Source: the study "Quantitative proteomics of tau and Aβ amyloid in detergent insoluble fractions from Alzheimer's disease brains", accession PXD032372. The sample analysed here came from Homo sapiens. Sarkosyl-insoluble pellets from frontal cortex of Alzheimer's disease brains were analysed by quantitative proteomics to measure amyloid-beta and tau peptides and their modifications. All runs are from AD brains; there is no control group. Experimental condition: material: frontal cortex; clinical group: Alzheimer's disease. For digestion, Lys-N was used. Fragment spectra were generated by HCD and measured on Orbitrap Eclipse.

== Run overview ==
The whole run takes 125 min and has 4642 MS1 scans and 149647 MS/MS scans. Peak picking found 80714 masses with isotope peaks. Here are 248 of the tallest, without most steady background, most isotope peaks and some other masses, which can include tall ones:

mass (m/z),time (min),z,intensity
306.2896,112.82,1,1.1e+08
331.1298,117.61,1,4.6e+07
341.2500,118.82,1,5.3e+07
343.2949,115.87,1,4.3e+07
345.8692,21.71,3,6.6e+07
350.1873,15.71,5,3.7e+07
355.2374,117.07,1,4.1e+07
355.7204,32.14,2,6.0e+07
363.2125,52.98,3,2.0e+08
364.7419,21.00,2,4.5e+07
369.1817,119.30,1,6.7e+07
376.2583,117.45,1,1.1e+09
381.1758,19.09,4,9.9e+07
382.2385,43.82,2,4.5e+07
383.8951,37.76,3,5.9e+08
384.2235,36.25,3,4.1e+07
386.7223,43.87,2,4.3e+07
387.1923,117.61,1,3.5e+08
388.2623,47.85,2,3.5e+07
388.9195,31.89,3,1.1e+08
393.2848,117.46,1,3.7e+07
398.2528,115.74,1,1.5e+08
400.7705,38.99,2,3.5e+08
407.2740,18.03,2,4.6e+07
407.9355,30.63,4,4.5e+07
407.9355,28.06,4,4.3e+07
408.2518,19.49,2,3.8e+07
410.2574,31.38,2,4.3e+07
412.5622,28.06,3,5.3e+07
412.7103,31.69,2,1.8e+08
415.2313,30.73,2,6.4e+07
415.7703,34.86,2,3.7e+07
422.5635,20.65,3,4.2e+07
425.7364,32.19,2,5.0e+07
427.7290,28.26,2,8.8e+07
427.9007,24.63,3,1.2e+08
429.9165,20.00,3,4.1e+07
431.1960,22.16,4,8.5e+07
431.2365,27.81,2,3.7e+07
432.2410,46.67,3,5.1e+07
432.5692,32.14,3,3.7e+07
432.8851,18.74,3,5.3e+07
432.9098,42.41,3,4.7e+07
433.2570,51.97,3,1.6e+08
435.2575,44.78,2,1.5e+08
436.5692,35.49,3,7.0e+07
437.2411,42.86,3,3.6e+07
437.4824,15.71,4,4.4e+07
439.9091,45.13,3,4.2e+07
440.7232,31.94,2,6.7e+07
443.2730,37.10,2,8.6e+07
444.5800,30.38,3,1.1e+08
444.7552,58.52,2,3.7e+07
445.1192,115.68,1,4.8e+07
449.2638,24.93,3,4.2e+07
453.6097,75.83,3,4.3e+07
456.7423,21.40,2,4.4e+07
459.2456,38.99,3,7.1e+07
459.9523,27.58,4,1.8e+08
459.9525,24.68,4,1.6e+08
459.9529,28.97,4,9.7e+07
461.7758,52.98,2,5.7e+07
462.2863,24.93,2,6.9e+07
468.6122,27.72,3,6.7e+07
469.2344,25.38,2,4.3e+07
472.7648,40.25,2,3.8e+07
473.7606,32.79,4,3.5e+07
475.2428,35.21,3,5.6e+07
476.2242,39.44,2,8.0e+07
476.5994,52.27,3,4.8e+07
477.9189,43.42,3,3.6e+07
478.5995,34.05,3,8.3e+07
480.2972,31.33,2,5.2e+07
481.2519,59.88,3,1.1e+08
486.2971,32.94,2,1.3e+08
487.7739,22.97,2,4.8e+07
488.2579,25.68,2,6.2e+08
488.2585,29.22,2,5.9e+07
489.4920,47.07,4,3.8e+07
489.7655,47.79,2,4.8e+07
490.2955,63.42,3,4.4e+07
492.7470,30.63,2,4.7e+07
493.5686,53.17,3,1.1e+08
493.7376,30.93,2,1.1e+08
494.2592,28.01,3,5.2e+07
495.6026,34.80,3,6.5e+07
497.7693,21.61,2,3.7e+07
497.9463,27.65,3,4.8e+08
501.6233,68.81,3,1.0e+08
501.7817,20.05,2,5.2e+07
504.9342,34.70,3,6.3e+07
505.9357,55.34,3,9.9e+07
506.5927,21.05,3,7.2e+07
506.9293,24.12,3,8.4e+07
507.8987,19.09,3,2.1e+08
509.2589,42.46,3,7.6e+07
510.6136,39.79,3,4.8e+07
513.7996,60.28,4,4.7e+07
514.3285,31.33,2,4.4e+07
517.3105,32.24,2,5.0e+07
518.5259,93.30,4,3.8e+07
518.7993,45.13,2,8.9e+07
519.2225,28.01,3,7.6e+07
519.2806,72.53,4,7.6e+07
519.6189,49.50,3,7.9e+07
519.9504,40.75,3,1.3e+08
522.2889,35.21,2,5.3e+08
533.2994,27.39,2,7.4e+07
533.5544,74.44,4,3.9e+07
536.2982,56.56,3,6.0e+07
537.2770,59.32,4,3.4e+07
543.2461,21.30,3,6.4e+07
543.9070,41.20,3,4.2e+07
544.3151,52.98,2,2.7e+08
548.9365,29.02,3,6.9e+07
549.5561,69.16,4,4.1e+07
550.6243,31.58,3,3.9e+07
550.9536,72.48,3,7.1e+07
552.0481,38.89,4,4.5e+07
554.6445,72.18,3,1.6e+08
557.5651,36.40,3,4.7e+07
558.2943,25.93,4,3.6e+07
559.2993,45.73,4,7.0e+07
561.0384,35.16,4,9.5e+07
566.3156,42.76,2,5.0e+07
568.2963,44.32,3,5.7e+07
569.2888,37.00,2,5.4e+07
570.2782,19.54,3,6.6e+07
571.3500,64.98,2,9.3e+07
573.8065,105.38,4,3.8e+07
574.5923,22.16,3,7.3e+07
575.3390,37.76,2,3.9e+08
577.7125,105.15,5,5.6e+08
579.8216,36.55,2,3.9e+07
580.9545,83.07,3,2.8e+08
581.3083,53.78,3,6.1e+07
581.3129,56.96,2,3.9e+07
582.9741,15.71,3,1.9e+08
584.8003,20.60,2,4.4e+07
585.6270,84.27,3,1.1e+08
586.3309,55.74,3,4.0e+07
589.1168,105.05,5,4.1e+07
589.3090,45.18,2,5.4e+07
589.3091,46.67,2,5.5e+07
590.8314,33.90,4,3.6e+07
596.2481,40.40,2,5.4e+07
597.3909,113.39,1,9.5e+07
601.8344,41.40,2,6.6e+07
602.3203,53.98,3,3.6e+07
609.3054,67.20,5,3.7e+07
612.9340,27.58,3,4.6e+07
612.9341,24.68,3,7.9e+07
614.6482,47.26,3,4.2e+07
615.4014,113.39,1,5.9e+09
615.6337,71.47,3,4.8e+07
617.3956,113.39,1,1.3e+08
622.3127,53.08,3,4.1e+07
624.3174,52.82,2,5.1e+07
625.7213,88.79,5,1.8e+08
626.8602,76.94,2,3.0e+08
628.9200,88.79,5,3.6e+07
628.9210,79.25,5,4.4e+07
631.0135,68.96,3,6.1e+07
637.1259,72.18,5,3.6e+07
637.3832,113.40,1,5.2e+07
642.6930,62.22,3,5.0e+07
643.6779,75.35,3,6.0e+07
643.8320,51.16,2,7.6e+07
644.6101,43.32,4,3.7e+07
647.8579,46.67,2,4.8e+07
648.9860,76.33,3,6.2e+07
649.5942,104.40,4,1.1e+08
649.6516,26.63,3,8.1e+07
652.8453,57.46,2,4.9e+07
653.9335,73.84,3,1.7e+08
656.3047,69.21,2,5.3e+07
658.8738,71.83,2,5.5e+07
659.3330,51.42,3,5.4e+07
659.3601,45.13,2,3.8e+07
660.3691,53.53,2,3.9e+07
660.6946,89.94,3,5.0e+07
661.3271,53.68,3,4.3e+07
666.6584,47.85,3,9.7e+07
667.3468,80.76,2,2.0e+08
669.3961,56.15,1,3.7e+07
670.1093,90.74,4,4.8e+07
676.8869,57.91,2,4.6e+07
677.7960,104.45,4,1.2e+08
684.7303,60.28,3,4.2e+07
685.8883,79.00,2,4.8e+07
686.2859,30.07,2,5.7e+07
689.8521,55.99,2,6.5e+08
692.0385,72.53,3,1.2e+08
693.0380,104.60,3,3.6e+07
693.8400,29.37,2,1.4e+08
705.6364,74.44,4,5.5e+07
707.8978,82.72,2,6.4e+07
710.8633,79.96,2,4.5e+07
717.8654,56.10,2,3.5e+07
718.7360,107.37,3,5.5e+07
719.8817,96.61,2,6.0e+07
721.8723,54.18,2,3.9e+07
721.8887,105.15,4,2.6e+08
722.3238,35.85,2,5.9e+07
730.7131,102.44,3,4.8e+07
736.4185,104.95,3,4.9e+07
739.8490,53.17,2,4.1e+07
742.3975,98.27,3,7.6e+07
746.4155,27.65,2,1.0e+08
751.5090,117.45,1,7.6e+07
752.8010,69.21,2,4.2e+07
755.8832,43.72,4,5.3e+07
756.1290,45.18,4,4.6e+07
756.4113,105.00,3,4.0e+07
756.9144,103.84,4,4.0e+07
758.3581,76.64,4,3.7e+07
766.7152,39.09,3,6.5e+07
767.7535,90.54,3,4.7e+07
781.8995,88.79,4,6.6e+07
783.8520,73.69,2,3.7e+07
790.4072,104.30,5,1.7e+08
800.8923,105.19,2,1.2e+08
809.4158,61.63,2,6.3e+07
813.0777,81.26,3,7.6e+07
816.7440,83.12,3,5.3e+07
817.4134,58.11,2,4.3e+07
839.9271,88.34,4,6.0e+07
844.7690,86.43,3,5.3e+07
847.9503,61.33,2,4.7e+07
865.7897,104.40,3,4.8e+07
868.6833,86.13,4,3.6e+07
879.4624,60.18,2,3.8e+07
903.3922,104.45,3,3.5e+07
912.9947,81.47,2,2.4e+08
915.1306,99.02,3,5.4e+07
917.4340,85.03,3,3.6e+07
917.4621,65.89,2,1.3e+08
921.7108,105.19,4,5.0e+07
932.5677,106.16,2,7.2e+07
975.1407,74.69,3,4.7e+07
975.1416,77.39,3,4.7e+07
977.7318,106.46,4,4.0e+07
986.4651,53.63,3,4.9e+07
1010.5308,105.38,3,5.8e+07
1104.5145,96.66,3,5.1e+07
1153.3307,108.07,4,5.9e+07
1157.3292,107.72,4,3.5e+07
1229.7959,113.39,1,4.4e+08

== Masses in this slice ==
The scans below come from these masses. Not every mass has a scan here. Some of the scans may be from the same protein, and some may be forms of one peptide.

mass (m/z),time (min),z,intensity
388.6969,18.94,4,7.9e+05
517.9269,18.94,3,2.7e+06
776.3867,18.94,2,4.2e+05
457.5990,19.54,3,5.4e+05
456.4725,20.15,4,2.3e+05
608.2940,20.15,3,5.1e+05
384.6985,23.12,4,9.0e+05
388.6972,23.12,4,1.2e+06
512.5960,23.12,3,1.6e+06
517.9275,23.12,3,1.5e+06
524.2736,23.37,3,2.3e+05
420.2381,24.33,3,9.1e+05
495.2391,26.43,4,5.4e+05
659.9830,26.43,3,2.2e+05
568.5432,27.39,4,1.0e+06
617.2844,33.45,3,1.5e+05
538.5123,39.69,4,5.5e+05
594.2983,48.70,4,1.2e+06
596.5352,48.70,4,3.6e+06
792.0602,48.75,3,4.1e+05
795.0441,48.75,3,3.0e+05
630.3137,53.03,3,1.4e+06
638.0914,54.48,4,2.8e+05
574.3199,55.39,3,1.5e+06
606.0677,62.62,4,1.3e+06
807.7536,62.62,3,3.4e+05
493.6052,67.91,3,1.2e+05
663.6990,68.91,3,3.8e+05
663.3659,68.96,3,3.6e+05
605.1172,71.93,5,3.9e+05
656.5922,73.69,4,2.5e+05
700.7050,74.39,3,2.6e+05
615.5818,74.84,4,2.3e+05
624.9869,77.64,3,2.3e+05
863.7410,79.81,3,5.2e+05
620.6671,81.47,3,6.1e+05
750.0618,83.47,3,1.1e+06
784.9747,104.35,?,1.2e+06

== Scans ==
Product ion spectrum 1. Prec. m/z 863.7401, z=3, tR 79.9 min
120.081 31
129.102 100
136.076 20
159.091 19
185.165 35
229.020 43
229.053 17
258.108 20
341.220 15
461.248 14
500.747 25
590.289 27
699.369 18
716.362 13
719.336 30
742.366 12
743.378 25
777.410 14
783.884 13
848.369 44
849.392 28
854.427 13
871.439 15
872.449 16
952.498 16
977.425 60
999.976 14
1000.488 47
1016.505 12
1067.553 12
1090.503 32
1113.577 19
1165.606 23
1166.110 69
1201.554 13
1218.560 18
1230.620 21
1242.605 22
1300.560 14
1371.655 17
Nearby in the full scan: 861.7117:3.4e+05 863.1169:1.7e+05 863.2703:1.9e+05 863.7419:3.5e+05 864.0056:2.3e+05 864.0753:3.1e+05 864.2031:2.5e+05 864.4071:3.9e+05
Fragment annotation: 258.108 is int(QE) | 461.248 is y4 | 500.747 is b8++ | 590.289 is y5 | 719.336 is y6 | 743.378 is b6 | 848.369 is y7 | 854.427 is b7-NH3 | 871.439 is b7 | 872.449 is b7 isotope | 977.425 is y8 | 1000.488 is b8 | 1090.503 is y9 | 1113.577 is b9 | 1201.554 is y10-NH3 | 1218.560 is y10 | 1242.605 is b10 | 1371.655 is b11
Ranked matches:
* KMQQNIQELEEQLEEEESARQ (near certain, 99%)

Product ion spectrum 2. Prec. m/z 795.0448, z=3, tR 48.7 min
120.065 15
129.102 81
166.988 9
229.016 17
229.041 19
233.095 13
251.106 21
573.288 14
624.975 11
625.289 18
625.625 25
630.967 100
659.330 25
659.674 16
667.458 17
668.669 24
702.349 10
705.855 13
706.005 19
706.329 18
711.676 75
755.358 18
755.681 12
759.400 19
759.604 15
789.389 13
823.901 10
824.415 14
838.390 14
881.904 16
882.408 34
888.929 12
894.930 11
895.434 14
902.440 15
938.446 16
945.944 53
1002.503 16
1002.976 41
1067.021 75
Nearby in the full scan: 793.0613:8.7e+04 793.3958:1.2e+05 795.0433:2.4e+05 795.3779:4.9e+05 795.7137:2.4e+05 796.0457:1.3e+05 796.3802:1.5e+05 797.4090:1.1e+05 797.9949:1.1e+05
Fragment annotation: 120.065 is y1 | 233.095 is y2-H2O | 251.106 is y2 | 573.288 is b5 | 625.289 is y10-NH3++ | 705.855 is b12++ | 823.901 is b14++ | 902.440 is b8 | 945.944 is b16++ | 1002.503 is b17++ | 1067.021 is b18++
Ranked matches:
* KSELDTIDSQHRVHEDIEMT (very likely, 90%)

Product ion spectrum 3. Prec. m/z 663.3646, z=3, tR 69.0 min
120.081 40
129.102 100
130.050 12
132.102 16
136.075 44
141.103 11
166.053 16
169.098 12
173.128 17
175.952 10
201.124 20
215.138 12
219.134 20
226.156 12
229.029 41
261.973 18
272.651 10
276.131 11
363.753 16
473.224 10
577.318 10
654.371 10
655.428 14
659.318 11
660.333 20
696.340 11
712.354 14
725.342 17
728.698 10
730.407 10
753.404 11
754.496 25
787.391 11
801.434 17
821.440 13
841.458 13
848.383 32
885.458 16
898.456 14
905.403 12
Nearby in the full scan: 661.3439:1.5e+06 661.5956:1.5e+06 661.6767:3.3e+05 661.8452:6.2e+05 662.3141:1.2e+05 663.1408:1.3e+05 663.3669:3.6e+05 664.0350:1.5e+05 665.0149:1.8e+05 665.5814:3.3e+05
Fragment annotation: 120.081 is imm. F | 129.102 is b2++ | 132.102 is y1 | 201.124 is y2-H2O | 219.134 is y2 | 654.371 is b12-H2O++ | 655.428 is b5 | 754.496 is b6 | 801.434 is b14++
Ranked matches:
* KKLVWVPSDKSGFEPASL (very likely, 90%)

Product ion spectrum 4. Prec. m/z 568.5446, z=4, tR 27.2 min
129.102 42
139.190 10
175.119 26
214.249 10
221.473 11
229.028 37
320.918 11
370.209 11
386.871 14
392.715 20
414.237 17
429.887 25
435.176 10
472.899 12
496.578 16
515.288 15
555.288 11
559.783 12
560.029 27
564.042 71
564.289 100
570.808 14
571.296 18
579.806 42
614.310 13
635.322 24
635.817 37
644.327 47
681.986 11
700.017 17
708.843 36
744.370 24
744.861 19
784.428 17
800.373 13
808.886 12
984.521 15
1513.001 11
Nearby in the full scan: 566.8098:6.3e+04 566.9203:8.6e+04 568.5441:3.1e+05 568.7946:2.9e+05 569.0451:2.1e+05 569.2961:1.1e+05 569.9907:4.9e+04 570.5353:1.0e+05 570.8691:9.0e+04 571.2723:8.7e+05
Fragment annotation: 175.119 is y1 | 386.871 is y10+++ | 392.715 is b6++ | 429.887 is y11+++ | 472.899 is y12+++ | 496.578 is y13+++ | 515.288 is y9++ | 564.042 is precursor-H2O++++ | 564.289 is precursor-NH3++++ | 570.808 is y10-H2O++ | 571.296 is y10-NH3++ | 579.806 is y10++ | 635.322 is y11-H2O++ | 635.817 is y11-NH3++ | 644.327 is y11++ | 708.843 is y12++ | 744.370 is y13++ | 784.428 is b6 | 800.373 is y14-NH3++ | 808.886 is y14++ | 984.521 is b8
Ranked matches:
* KRQLEEAEEEAQRANASRR (very likely, 90%)

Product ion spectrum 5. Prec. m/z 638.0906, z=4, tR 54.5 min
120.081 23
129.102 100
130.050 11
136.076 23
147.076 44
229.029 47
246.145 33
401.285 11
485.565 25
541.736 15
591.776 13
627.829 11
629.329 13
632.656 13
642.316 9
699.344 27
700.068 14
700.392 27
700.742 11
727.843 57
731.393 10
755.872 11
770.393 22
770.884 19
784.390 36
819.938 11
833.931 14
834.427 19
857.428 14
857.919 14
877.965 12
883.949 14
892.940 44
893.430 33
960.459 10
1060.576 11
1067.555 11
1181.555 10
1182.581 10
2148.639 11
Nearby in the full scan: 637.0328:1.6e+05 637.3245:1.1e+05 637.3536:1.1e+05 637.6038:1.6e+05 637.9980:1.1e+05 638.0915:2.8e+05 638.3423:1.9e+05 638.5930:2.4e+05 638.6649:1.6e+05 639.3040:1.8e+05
Fragment annotation: 129.102 is b2++ | 130.050 is y1-NH3 | 147.076 is y1 | 642.316 is y11++ | 699.344 is y12++ | 755.872 is y13++ | 1067.555 is y9 | 1182.581 is y10
Ranked matches:
* KKANLQIDQINTDLNLERSHAQ (very likely, 90%)

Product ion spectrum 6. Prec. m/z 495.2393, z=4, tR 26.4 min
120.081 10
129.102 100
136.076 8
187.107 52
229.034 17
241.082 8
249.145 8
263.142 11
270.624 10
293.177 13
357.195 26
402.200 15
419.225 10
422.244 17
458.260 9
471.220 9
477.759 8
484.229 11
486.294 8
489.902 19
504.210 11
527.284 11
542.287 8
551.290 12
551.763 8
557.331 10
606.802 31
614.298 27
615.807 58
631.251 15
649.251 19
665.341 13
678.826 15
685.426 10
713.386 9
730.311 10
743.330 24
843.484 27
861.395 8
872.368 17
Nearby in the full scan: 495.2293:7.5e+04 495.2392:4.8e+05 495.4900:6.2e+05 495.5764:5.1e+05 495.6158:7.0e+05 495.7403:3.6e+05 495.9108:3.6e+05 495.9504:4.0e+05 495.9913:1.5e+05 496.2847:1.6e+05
Fragment annotation: 129.102 is y1-H2O | 402.200 is b4 | 422.244 is y6++ | 477.759 is y7-H2O++ | 542.287 is y8-H2O++ | 551.290 is y8++ | 606.802 is y9-H2O++ | 615.807 is y9++ | 631.251 is b6-H2O | 649.251 is b6 | 665.341 is y10++ | 730.311 is b7-H2O | 843.484 is y6
Ranked matches:
* KSADC[Carbamidomethyl]SVEEEPWKREK (very likely, 90%)

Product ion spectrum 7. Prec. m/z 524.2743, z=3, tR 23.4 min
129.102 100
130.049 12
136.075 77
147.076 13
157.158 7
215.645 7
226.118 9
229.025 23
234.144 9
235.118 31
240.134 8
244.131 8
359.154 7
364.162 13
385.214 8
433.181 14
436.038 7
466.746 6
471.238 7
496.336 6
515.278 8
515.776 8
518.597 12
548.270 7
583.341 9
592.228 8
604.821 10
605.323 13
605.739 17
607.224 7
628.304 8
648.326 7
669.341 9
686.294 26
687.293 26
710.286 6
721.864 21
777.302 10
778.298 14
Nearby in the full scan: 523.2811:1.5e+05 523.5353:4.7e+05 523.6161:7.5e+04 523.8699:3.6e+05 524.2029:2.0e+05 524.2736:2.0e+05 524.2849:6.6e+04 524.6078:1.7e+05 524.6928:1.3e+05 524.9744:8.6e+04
Fragment annotation: 226.118 is b2-H2O | 234.144 is y2 | 244.131 is b2 | 359.154 is b3 | 518.597 is precursor-NH3+++ | 548.270 is b10++ | 604.821 is b11++ | 605.323 is y5 | 669.341 is b12++ | 721.864 is y13++
Ranked matches:
* KDDVGKSVHELEKS (near certain, 99%)

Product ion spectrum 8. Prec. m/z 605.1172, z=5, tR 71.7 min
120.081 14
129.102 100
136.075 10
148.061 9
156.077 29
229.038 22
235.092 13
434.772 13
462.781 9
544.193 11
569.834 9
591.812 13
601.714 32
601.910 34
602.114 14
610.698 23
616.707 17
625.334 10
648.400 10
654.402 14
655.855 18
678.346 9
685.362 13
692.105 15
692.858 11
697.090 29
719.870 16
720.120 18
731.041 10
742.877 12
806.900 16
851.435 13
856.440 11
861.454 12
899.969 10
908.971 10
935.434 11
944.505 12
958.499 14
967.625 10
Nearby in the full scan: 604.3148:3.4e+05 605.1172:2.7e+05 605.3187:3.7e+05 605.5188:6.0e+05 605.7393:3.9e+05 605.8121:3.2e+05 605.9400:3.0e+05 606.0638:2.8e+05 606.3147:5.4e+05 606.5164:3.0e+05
Fragment annotation: 120.081 is b2-H2O++ | 156.077 is y1 | 544.193 is y5 | 591.812 is y11++ | 601.714 is precursor-NH3^5 | 601.910 is precursor-NH3^5 isotope | 602.114 is precursor-NH3^5 2nd isotope | 655.855 is y12++ | 685.362 is b12++ | 806.900 is b14++ | 856.440 is b15++
Ranked matches:
* KQTLENERGELANEVKVLLQGKGDSEH (toss-up, 60%)

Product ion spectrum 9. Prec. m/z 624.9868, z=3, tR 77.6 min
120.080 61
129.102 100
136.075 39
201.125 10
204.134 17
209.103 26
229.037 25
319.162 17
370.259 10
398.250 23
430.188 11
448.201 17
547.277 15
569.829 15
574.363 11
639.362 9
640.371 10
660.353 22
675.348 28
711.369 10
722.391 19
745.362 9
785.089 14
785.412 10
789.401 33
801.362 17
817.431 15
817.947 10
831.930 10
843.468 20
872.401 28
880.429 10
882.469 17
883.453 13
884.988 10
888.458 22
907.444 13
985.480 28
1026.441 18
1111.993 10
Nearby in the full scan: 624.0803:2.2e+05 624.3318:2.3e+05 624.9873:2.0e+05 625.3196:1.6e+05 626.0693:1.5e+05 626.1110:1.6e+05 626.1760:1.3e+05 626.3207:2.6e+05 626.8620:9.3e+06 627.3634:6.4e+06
Fragment annotation: 129.102 is y1-H2O | 204.134 is y2 | 319.162 is y3 | 430.188 is y4-H2O | 448.201 is y4 | 547.277 is y5 | 660.353 is y6 | 789.401 is y7 | 801.362 is b7 | 872.401 is b8 | 888.458 is y8 | 985.480 is b9
Ranked matches:
* KEEVGEEAIVELVEN[Deamidated]GK (near certain, 99%)

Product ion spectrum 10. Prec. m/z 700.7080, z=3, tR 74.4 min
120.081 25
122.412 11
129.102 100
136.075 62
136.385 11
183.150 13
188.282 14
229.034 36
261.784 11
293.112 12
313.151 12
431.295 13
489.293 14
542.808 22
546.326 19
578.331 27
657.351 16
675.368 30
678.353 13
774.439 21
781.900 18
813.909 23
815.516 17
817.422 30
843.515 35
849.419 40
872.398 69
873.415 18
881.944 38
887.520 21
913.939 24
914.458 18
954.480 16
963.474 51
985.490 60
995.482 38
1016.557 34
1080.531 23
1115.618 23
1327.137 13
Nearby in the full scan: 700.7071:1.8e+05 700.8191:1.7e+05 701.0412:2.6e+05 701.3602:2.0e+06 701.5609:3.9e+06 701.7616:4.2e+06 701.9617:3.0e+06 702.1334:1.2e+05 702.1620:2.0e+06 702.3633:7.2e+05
Relative to scan 9, the neutral mass is about 227.16 Da heavier. Shared peaks include scan 9's b8 and b9. Shifted by that mass: scan 9's y2 to 431.295 (y4 here), y3 to 546.326 (y5 here), y4 to 675.368 (y6 here), y5 to 774.439 (y7 here), y6 to 887.520 (y8 here).
Fragment annotation: 431.295 is y4 | 546.326 is y5 | 657.351 is y6-H2O | 675.368 is y6 | 774.439 is y7 | 872.398 is b8 | 887.520 is y8 | 985.490 is b9 | 1016.557 is y9 | 1115.618 is y10
Ranked matches:
* KEEVGEEAIVELVEN[Deamidated]GKKV (very likely, 90%)

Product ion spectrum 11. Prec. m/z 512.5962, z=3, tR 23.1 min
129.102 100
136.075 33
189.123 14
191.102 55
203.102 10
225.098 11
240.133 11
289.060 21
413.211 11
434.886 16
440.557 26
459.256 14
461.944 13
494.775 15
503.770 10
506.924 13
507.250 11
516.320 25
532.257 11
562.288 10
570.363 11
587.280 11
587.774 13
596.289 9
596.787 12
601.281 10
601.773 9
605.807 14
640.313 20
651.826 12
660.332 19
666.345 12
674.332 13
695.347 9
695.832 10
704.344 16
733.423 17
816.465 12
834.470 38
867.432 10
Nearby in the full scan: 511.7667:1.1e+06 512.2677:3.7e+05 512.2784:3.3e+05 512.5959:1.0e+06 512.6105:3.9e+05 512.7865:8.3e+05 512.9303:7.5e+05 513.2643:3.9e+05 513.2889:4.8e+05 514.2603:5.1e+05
Fragment annotation: 189.123 is y2 | 240.133 is b2-NH3 | 413.211 is y4 | 506.924 is precursor-NH3+++ | 562.288 is b9++ | 605.807 is b10++ | 640.313 is y11++ | 674.332 is b11++ | 695.832 is y12-NH3++ | 704.344 is y12++
Ranked matches:
* KQVEVRMHDSHLG (very likely, 90%)

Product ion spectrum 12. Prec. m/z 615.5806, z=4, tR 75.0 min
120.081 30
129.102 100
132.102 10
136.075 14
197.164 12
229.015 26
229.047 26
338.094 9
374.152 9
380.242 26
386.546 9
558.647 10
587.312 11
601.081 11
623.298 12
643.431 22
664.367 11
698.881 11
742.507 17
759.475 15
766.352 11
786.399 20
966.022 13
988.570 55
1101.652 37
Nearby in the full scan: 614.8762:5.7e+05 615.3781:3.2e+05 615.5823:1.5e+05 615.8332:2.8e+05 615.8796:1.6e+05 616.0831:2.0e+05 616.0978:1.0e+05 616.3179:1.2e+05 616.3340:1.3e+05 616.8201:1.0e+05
Fragment annotation: 120.081 is imm. F | 132.102 is y1 | 380.242 is y7++ | 664.367 is b12++ | 759.475 is y7 | 786.399 is b14++
Ranked matches:
* KPIERVLSSTSEEDEPGVVKFL (toss-up, 60%)

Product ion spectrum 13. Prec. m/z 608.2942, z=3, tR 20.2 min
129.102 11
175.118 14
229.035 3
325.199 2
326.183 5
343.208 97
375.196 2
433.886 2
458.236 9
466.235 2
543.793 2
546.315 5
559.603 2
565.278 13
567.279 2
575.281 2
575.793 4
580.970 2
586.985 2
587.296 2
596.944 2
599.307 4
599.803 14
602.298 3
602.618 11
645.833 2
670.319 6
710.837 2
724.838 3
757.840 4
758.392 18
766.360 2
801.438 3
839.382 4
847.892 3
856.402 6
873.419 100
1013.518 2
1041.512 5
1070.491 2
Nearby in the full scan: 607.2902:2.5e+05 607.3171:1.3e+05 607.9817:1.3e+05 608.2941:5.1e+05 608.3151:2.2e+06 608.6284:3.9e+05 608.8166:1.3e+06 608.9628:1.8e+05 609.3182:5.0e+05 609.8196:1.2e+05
Fragment annotation: 375.196 is y3 | 466.235 is y8++ | 575.281 is y5 | 602.298 is precursor-H2O+++ | 602.618 is precursor-NH3+++ | 724.838 is b12++ | 757.840 is y13-NH3++ | 766.360 is y13++ | 839.382 is y14-NH3++ | 847.892 is y14++
Ranked matches:
* KYAEERDRAEAEARE (very likely, 90%)
Looks chimeric with: KNFRPDDPAR [z=2] - 175.118 is y1 | 343.208 is y3 | 458.236 is y4 | 546.315 is b4 | 670.319 is y6 | 758.392 is b6 | 873.419 is b7 | 1041.512 is b9

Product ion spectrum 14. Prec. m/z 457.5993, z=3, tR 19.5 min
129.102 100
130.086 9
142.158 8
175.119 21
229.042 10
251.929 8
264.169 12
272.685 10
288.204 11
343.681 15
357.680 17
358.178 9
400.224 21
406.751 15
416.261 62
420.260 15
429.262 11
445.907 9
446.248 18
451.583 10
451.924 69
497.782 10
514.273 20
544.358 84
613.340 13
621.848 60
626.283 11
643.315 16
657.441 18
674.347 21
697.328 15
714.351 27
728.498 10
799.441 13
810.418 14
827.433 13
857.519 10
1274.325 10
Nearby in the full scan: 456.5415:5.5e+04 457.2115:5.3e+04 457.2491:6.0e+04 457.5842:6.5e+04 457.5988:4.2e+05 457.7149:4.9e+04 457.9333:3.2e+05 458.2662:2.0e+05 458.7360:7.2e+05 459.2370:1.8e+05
Fragment annotation: 175.119 is y1 | 264.169 is y4-NH3++ | 272.685 is y4++ | 288.204 is y2 | 357.680 is b6++ | 416.261 is y3 | 420.260 is y7-H2O++ | 429.262 is y7++ | 451.924 is precursor-NH3+++ | 514.273 is b4 | 544.358 is y4 | 613.340 is y10-NH3++ | 621.848 is y10++ | 626.283 is b5-NH3 | 643.315 is b5 | 657.441 is y5 | 697.328 is b6-NH3 | 714.351 is b6 | 799.441 is a7 | 810.418 is b7-NH3 | 827.433 is b7 | 857.519 is y7
Ranked matches:
* KNRDEAIKQLR (near certain, 99%)

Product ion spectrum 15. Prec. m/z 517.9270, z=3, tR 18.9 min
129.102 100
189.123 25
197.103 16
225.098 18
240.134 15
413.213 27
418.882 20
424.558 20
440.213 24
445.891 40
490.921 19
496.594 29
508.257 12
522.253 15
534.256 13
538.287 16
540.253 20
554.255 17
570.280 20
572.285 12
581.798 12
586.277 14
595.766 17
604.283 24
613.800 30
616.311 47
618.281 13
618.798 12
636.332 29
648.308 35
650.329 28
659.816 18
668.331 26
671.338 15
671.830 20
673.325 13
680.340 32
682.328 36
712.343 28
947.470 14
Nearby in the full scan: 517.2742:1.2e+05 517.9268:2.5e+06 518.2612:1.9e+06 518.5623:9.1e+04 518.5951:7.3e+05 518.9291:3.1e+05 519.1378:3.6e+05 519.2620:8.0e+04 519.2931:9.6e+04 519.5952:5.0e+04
Relative to scan 11, this peptide measures about 15.99 Da heavier. The peaks in common include scan 11's y2 and y4. Shifted by that mass, divided by the ion's charge: that scan's b9++ to 570.280, b10++ to 613.800, b11++ to 682.328, y11++ to 648.308, y12++ to 712.343.
Fragment annotation: 189.123 is y2 | 240.134 is b2-NH3 | 413.213 is y4 | 496.594 is precursor-CH4SO+++ | 534.256 is y9++ | 570.280 is b9++ | 613.800 is b10++ | 616.311 is y11-CH4SO++ | 648.308 is y11++ | 673.325 is b11-H2O++ | 680.340 is y12-CH4SO++ | 682.328 is b11++ | 712.343 is y12++
Ranked matches:
* KQVEVRM[Oxidation]HDSHLG (very likely, 95%)

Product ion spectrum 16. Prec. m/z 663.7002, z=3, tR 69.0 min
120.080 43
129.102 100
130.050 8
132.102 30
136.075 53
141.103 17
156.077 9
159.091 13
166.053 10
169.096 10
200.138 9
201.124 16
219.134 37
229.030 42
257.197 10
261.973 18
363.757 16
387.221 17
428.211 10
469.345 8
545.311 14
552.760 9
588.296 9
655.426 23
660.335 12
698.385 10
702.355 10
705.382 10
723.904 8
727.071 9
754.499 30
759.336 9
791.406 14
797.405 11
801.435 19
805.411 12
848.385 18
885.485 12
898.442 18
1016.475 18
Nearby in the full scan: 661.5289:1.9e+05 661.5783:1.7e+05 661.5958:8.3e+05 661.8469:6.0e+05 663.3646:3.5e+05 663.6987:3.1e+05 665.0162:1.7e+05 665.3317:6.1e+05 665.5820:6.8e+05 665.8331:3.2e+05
Fragment annotation: 120.080 is imm. F | 129.102 is b2++ | 132.102 is y1 | 141.103 is int(PA-CO) | 159.091 is imm. W | 169.096 is int(PA) | 201.124 is y2-H2O | 219.134 is y2 | 257.197 is b2 | 387.221 is y4 | 428.211 is int(PSDK) | 469.345 is b4 | 655.426 is b5 | 702.355 is y7-H2O | 754.499 is b6 | 801.435 is b14++ | 885.485 is b16++
Ranked matches:
* KKLVWVPSDKSGFEPASL with an M+1 precursor (very likely, 90%)

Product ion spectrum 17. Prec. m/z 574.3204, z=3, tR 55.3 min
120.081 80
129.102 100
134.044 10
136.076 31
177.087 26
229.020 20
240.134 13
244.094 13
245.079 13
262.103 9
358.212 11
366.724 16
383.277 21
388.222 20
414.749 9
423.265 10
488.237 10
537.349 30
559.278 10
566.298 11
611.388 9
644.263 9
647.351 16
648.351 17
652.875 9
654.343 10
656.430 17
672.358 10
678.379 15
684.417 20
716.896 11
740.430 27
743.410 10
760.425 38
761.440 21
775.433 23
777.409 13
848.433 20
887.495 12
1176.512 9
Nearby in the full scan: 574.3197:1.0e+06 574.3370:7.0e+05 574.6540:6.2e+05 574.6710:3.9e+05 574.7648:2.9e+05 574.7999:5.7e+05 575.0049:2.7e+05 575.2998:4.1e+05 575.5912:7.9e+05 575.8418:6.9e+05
Fragment annotation: 120.081 is imm. F | 129.102 is b2++ | 177.087 is y2 | 488.237 is int(EEKT) | 647.351 is b5 | 648.351 is y6 | 743.410 is b6-NH3 | 760.425 is b6 | 777.409 is y7 | 848.433 is y8
Ranked matches:
* KKFDQLLAEEKTISA (near certain, 99%)

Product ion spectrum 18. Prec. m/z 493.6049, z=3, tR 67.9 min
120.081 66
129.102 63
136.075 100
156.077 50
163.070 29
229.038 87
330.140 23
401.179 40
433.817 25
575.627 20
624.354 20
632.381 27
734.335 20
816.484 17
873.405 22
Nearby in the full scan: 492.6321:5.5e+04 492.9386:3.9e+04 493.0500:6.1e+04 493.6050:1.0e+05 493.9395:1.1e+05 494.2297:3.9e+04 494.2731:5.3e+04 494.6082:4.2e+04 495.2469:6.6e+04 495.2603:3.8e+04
Fragment annotation: 136.075 is imm. Y | 156.077 is y1 | 330.140 is y3 | 401.179 is y4 | 632.381 is b5 | 734.335 is y7 | 816.484 is b7
Ranked matches:
* KVIQYLAYVASSH (near certain, 99%)

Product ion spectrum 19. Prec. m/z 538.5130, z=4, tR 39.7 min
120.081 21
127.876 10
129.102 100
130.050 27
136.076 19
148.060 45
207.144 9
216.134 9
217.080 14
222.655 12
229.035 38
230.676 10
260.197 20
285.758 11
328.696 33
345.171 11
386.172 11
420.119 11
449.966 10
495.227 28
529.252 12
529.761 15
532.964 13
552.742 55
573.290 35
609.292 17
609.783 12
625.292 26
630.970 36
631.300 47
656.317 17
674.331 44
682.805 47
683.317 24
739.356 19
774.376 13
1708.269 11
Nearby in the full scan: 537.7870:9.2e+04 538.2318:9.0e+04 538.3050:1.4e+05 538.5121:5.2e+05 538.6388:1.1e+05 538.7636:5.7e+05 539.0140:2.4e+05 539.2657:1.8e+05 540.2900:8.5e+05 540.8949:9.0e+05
Fragment annotation: 130.050 is y1-H2O | 148.060 is y1 | 216.134 is b2 | 345.171 is b3 | 573.290 is b5 | 625.292 is y10++ | 630.970 is b16+++ | 631.300 is b16+++ isotope | 656.317 is b6-H2O | 674.331 is b6 | 682.805 is y11++ | 739.356 is y12++
Ranked matches:
* KSELDTIDSQHRVHEDIE (very likely, 90%)

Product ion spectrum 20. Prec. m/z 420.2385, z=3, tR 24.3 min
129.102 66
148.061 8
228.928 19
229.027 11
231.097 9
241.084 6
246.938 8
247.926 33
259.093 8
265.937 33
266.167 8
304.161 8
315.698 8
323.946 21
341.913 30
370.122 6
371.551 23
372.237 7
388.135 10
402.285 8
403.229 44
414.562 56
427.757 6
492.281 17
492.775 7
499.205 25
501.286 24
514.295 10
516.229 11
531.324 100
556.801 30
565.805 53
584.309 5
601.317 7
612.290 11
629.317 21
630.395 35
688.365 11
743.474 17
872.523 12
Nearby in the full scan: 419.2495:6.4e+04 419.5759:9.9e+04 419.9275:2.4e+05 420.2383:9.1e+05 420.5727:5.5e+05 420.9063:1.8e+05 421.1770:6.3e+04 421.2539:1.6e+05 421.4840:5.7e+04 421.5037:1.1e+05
Fragment annotation: 148.061 is y1 | 231.097 is int(EE-CO) | 241.084 is int(EE-H2O) | 259.093 is int(EE) | 266.167 is y4++ | 304.161 is y2 | 315.698 is y5++ | 370.122 is int(EEE-H2O) | 372.237 is y6++ | 388.135 is int(EEE) | 403.229 is y3 | 414.562 is precursor-NH3+++ | 427.757 is y7-H2O++ | 492.281 is y8-H2O++ | 492.775 is y8-NH3++ | 499.205 is b4-NH3 | 501.286 is y8++ | 514.295 is y4-NH3 | 516.229 is b4 | 531.324 is y4 | 556.801 is y9-H2O++ | 565.805 is y9++ | 601.317 is a5 | 612.290 is b5-NH3 | 629.317 is b5 | 630.395 is y5 | 743.474 is y6 | 872.523 is y7
Ranked matches:
* KEEELVKVRE (near certain, 99%)

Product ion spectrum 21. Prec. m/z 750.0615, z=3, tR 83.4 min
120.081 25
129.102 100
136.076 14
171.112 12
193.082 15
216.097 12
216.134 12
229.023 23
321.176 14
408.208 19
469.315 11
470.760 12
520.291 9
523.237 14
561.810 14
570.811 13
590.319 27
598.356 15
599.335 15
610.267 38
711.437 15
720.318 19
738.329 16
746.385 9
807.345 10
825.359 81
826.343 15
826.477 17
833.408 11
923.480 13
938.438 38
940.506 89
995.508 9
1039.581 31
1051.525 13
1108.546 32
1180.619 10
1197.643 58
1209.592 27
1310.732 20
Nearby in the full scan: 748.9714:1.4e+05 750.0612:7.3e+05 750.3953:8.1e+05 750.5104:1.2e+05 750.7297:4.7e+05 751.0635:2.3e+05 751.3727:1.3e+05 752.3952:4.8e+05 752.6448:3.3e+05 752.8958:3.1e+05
Fragment annotation: 171.112 is int(GL) | 193.082 is y2 | 216.097 is int(SQ) | 216.134 is int(SK) | 321.176 is y3 | 408.208 is y4 | 469.315 is b4 | 470.760 is b8++ | 520.291 is b9++ | 523.237 is y5 | 561.810 is b10-H2O++ | 570.811 is b10++ | 590.319 is b11-H2O++ | 598.356 is b5 | 599.335 is b11++ | 610.267 is y6 | 711.437 is b6 | 720.318 is y7-H2O | 738.329 is y7 | 807.345 is y8-H2O | 825.359 is y8 | 826.477 is b7 | 923.480 is b8-NH3 | 938.438 is y9 | 940.506 is b8 | 1039.581 is b9 | 1051.525 is y10 | 1108.546 is y11 | 1180.619 is b11-NH3 | 1197.643 is b11 | 1209.592 is y12 | 1310.732 is b12
Ranked matches:
* KLQVELDNVTGLLSQSDSKSS (near certain, 99%)

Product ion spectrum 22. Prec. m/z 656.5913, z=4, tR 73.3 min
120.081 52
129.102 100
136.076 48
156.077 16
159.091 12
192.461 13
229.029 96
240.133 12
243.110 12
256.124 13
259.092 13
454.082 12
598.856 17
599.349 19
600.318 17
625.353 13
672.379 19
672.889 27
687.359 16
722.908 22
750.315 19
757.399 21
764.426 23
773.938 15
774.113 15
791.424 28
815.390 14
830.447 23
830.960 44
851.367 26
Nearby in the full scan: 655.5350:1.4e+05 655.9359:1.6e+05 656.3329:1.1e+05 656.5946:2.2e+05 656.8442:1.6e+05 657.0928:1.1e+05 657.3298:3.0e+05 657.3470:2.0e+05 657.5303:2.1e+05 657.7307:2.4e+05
Fragment annotation: 120.081 is imm. F | 129.102 is b2++ | 259.092 is int(EE) | 598.856 is b10++ | 625.353 is b16+++ | 672.379 is b11++ | 722.908 is b12++ | 750.315 is y6 | 764.426 is b13-H2O++ | 830.447 is b14++ | 851.367 is y7
Ranked matches:
* KKLLEDRIAEFTTNLTEEEEKS (very likely, 90%)

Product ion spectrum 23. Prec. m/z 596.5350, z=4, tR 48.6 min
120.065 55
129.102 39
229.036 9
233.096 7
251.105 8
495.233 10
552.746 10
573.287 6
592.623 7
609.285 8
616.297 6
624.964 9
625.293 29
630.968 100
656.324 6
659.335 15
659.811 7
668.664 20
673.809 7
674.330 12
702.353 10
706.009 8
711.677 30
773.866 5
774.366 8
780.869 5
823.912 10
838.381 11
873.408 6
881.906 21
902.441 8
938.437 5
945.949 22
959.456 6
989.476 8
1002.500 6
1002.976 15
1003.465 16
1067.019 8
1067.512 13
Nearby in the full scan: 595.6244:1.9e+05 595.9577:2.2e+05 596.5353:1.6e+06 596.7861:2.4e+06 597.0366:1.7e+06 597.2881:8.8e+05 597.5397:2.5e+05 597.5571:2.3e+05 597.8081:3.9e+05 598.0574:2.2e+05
Same neutral mass as scan 2, in a different charge state and at about the same time. The peaks in common include scan 2's b5, b8, b14++, b16++, b17++, b18++, y1 and y2.
Fragment annotation: 120.065 is y1 | 233.096 is y2-H2O | 251.105 is y2 | 573.287 is b5 | 592.623 is b15+++ | 630.968 is b16+++ | 656.324 is b6-H2O | 668.664 is b17+++ | 674.330 is b6 | 711.677 is b18+++ | 823.912 is b14++ | 902.441 is b8 | 945.949 is b16++ | 989.476 is b9 | 1002.500 is b17++ | 1067.019 is b18++ | 1067.512 is b18++ isotope
Ranked matches:
* KSELDTIDSQHRVHEDIEMT (near certain, 99%)

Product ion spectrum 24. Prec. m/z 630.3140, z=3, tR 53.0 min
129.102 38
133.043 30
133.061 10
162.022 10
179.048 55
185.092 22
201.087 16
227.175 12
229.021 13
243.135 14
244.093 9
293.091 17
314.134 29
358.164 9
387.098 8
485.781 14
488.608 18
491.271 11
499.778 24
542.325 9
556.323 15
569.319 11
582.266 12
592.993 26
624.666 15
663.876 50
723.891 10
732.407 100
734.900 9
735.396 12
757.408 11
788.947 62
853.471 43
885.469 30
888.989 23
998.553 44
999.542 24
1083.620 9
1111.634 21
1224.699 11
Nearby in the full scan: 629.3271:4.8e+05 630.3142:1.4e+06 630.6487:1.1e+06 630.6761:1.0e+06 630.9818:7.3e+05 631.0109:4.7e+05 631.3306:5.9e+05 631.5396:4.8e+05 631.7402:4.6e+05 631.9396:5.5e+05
Fragment annotation: 129.102 is b2++ | 133.043 is imm. C(cam) | 179.048 is y1 | 293.091 is y2 | 491.271 is b8-NH3++ | 499.778 is b8++ | 556.323 is b9++ | 734.900 is b12++ | 735.396 is b12++ isotope | 757.408 is b6 | 885.469 is b7 | 998.553 is b8 | 1111.634 is b9 | 1224.699 is b10
Ranked matches:
* KKLEEEQIILEDQNC[Carbamidomethyl] (near certain, 99%)

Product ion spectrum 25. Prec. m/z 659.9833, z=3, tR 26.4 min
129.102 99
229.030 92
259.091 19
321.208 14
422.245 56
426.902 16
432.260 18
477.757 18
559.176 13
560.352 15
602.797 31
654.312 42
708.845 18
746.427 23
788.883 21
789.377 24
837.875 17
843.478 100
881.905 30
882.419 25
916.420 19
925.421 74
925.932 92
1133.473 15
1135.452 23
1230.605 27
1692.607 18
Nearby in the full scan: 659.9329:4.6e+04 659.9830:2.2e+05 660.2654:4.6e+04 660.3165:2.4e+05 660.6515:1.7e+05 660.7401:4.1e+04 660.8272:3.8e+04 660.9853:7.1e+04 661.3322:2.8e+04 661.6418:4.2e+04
Fragment annotation: 129.102 is y1-H2O | 259.091 is int(EE) | 422.245 is y6++ | 432.260 is y3 | 477.757 is y7-H2O++ | 560.352 is y4 | 654.312 is precursor-NH3+++ | 746.427 is y5 | 788.883 is y12++ | 837.875 is y13-NH3++ | 843.478 is y6 | 881.905 is y14++ | 916.420 is b15++ | 925.421 is y15++ | 1135.452 is b10 | 1230.605 is y9
Ranked matches:
* KSADC[Carbamidomethyl]SVEEEPWKREK (near certain, 99%)

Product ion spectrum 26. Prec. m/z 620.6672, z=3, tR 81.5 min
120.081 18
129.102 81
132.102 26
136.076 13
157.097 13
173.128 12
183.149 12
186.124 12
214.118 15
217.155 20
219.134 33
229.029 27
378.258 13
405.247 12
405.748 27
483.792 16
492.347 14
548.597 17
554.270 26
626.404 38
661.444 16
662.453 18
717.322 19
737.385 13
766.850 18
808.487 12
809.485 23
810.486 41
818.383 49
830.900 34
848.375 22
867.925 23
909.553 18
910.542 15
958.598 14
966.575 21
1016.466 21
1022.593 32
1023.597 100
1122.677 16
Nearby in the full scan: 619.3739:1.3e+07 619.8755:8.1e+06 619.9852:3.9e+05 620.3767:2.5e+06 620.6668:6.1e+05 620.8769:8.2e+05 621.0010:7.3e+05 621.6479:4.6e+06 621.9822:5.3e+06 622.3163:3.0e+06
Relative to scan 3, this peptide measures about 128.09 Da lighter. Recurring here: scan 3's y1 and y2. Moved by the same mass, divided by the ion's charge: that scan's b6 to 626.404 (b5 here), b14++ to 737.385 (b13++ here).
Fragment annotation: 120.081 is imm. F | 132.102 is y1 | 219.134 is y2 | 405.748 is b7++ | 626.404 is b5 | 737.385 is b13++ | 810.486 is b7
Ranked matches:
* KLVWVPSDKSGFEPASL (very likely, 90%)

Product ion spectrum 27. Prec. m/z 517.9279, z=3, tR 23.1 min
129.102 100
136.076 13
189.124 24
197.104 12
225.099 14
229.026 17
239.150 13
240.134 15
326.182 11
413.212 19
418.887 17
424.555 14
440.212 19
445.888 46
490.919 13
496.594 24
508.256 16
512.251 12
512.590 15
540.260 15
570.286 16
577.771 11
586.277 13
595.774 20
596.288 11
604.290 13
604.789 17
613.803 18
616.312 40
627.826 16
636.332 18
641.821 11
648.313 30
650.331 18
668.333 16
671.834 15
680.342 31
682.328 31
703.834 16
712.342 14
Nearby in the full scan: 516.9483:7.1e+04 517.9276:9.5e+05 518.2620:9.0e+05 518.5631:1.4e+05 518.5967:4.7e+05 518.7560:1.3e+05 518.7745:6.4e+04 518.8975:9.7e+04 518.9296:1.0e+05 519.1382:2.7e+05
Same precursor as scan 15, but 4 min later. The peaks in common include that scan's b9++, b10++, b11++, y2, y4, y11++ and y12++.
Fragment annotation: 189.124 is y2 | 239.150 is b2-H2O | 240.134 is b2-NH3 | 326.182 is y3 | 413.212 is y4 | 496.594 is precursor-CH4SO+++ | 512.251 is precursor-NH3+++ | 512.590 is precursor-NH3+++ isotope | 570.286 is b9++ | 613.803 is b10++ | 616.312 is y11-CH4SO++ | 648.313 is y11++ | 680.342 is y12-CH4SO++ | 682.328 is b11++ | 703.834 is y12-NH3++ | 712.342 is y12++
Ranked matches:
* KQVEVRM[Oxidation]HDSHLG (very likely, 90%)

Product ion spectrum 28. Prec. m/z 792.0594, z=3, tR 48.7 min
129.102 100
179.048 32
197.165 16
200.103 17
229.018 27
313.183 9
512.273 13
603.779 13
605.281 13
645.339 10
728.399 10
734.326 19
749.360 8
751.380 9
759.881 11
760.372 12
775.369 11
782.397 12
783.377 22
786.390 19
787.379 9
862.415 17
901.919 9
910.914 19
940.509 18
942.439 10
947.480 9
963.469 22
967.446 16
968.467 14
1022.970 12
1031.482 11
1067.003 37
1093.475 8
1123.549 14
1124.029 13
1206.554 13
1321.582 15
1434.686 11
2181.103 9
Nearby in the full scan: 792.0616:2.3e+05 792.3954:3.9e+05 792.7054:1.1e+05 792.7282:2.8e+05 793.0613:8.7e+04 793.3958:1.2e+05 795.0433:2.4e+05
Fragment annotation: 179.048 is y1 | 200.103 is int(AQ) | 603.779 is y10++ | 605.281 is y5 | 734.326 is y6 | 749.360 is y19+++ | 786.390 is precursor-NH3+++ | 862.415 is y7 | 901.919 is y15-H2O++ | 910.914 is y15++ | 940.509 is b8 | 963.469 is y8 | 967.446 is y16++ | 1022.970 is y17-NH3++ | 1031.482 is y17++ | 1067.003 is y18++ | 1123.549 is y19++ | 1206.554 is y10 | 1321.582 is y11 | 1434.686 is y12
Ranked matches:
* KIAQLEEQLDNETKERQAAC[Carbamidomethyl] (near certain, 99%)

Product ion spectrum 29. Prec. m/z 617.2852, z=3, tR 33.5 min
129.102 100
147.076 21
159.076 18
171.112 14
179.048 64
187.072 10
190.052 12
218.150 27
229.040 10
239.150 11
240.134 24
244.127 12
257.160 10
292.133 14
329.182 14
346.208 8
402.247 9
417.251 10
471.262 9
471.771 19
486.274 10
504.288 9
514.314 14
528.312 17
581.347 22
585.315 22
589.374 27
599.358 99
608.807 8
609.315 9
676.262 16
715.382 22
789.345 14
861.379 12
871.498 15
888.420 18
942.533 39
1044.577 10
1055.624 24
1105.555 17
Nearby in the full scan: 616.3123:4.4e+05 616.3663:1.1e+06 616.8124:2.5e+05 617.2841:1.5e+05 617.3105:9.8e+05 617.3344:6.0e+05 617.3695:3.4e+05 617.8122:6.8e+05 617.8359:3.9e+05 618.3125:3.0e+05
Fragment annotation: 715.382 is y5 | 861.379 is y14++
Ranked matches:
* KSADC[Carbamidomethyl]SVEEEPWKRE (toss-up, 60%)

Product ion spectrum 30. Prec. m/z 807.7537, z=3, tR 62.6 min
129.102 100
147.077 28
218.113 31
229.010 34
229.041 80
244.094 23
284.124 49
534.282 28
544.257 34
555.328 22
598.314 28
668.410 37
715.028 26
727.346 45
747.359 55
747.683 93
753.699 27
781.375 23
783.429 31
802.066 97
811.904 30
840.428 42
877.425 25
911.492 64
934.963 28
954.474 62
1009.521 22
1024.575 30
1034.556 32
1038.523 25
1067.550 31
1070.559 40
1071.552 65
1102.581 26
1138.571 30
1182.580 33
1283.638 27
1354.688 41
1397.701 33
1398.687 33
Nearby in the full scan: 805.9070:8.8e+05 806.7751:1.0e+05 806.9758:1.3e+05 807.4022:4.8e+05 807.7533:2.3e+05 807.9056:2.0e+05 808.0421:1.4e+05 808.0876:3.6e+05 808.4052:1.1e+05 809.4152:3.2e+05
Against scan 5, the neutral mass is about 128.09 Da lighter. Recurring here: that scan's y1, y9 and y10.
Fragment annotation: 147.077 is y1 | 218.113 is y2 | 244.094 is int(DQ) | 534.282 is y9++ | 555.328 is b5 | 598.314 is y5 | 668.410 is b6 | 727.346 is y6 | 747.359 is y13-NH3++ | 783.429 is b7 | 802.066 is precursor-NH3+++ | 840.428 is y7 | 877.425 is y15++ | 911.492 is b8 | 954.474 is y8 | 1024.575 is b9 | 1067.550 is y9 | 1102.581 is b19++ | 1138.571 is y20-NH3++ | 1182.580 is y10 | 1283.638 is y11 | 1354.688 is b12 | 1397.701 is y12
Ranked matches:
* KANLQIDQINTDLNLERSHAQ (near certain, 99%)

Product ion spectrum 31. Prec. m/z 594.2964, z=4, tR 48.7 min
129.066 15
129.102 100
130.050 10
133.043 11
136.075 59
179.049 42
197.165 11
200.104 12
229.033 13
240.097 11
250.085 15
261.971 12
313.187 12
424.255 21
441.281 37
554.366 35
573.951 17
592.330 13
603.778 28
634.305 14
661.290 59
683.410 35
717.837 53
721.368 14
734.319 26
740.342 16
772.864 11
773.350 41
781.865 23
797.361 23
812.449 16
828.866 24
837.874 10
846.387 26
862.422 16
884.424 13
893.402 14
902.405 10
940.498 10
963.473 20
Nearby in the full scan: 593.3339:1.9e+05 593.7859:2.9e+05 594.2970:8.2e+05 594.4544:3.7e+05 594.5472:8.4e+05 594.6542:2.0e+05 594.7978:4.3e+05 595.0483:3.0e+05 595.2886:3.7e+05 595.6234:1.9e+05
Same neutral mass as scan 28, at another charge and at about the same time. Recurring here: that scan's b8, y1, y6, y7, y8 and y10++.
Fragment annotation: 133.043 is imm. C(cam) | 179.049 is y1 | 200.104 is int(AQ) | 250.085 is y2 | 313.187 is int(IAQ) | 424.255 is b4-NH3 | 441.281 is b4 | 554.366 is b5 | 603.778 is y10++ | 661.290 is y11++ | 683.410 is b6 | 717.837 is y12++ | 734.319 is y6 | 772.864 is y13-H2O++ | 773.350 is y13-NH3++ | 781.865 is y13++ | 812.449 is b7 | 837.874 is y14-NH3++ | 846.387 is y14++ | 862.422 is y7 | 902.405 is y15-NH3++ | 940.498 is b8 | 963.473 is y8
Ranked matches:
* KIAQLEEQLDNETKERQAAC[Carbamidomethyl] (near certain, 99%)

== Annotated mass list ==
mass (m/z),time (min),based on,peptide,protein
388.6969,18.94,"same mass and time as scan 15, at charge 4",KQVEVRM[Oxidation]HDSHLG,SLC1A2
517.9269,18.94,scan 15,KQVEVRM[Oxidation]HDSHLG,SLC1A2
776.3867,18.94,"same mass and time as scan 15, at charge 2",KQVEVRM[Oxidation]HDSHLG,SLC1A2
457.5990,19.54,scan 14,KNRDEAIKQLR,MYH9
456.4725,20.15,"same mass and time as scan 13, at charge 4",KYAEERDRAEAEARE,MYH9
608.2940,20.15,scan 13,KYAEERDRAEAEARE,MYH9
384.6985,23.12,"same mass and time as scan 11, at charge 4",KQVEVRMHDSHLG,SLC1A2
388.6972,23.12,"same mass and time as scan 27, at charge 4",KQVEVRM[Oxidation]HDSHLG,SLC1A2
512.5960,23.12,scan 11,KQVEVRMHDSHLG,SLC1A2
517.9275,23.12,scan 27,KQVEVRM[Oxidation]HDSHLG,SLC1A2
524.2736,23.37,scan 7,KDDVGKSVHELEKS,MYH9
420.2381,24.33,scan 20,KEEELVKVRE,MYH9
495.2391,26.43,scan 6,KSADC[Carbamidomethyl]SVEEEPWKREK,SLC1A2
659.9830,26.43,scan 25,KSADC[Carbamidomethyl]SVEEEPWKREK,SLC1A2
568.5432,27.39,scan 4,KRQLEEAEEEAQRANASRR,MYH9
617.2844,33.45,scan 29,KSADC[Carbamidomethyl]SVEEEPWKRE (uncertain),"SLC1A2, if the peptide is right"
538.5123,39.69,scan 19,KSELDTIDSQHRVHEDIE,SLC1A2
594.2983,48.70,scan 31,KIAQLEEQLDNETKERQAAC[Carbamidomethyl],MYH9
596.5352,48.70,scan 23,KSELDTIDSQHRVHEDIEMT,SLC1A2
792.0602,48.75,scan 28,KIAQLEEQLDNETKERQAAC[Carbamidomethyl],MYH9
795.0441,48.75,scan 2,KSELDTIDSQHRVHEDIEMT,SLC1A2
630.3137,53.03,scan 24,KKLEEEQIILEDQNC[Carbamidomethyl],MYH9
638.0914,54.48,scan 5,KKANLQIDQINTDLNLERSHAQ,MYH9
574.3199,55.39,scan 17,KKFDQLLAEEKTISA,MYH9
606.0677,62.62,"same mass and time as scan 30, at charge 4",KANLQIDQINTDLNLERSHAQ,MYH9
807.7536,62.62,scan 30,KANLQIDQINTDLNLERSHAQ,MYH9
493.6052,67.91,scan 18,KVIQYLAYVASSH,MYH9
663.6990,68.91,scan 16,KKLVWVPSDKSGFEPASL with an M+1 precursor,MYH9
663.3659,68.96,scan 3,KKLVWVPSDKSGFEPASL,MYH9
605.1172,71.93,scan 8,KQTLENERGELANEVKVLLQGKGDSEH (uncertain),"MYH9, if the peptide is right"
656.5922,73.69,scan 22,KKLLEDRIAEFTTNLTEEEEKS,MYH9
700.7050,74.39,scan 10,KEEVGEEAIVELVEN[Deamidated]GKKV,MYH9
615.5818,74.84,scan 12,KPIERVLSSTSEEDEPGVVKFL (uncertain),"NCOA7, if the peptide is right"
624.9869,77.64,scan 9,KEEVGEEAIVELVEN[Deamidated]GK,MYH9
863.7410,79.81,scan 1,KMQQNIQELEEQLEEEESARQ,MYH9
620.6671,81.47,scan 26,KLVWVPSDKSGFEPASL,MYH9
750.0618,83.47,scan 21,KLQVELDNVTGLLSQSDSKSS,MYH9
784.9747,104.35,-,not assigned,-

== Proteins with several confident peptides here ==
- Scans 1, 3, 4, 5, 7, 9, 10, 13, 14, 16, 17, 18, 20, 21, 22, 24, 26, 28, 30 and 31: 18 peptides of Myosin-9 (MYH9, P35579). These scans cover residues 29-65, 186-198, 850-859, 940-960, 974-988, 994-1015, 1277-1297, 1444-1473, 1513-1526, 1631-1641, 1753-1774, 1815-1834 and 1876-1894 of its 1960 residues. Scan 8 may belong here too.
- Scans 2, 6, 11, 15, 19, 23, 25 and 27: 4 peptides of Excitatory amino acid transporter 2 (SLC1A2, P43004). These scans cover residues 12-24, 498-517 and 559-574 of its 574 residues. Scan 29 may belong here too.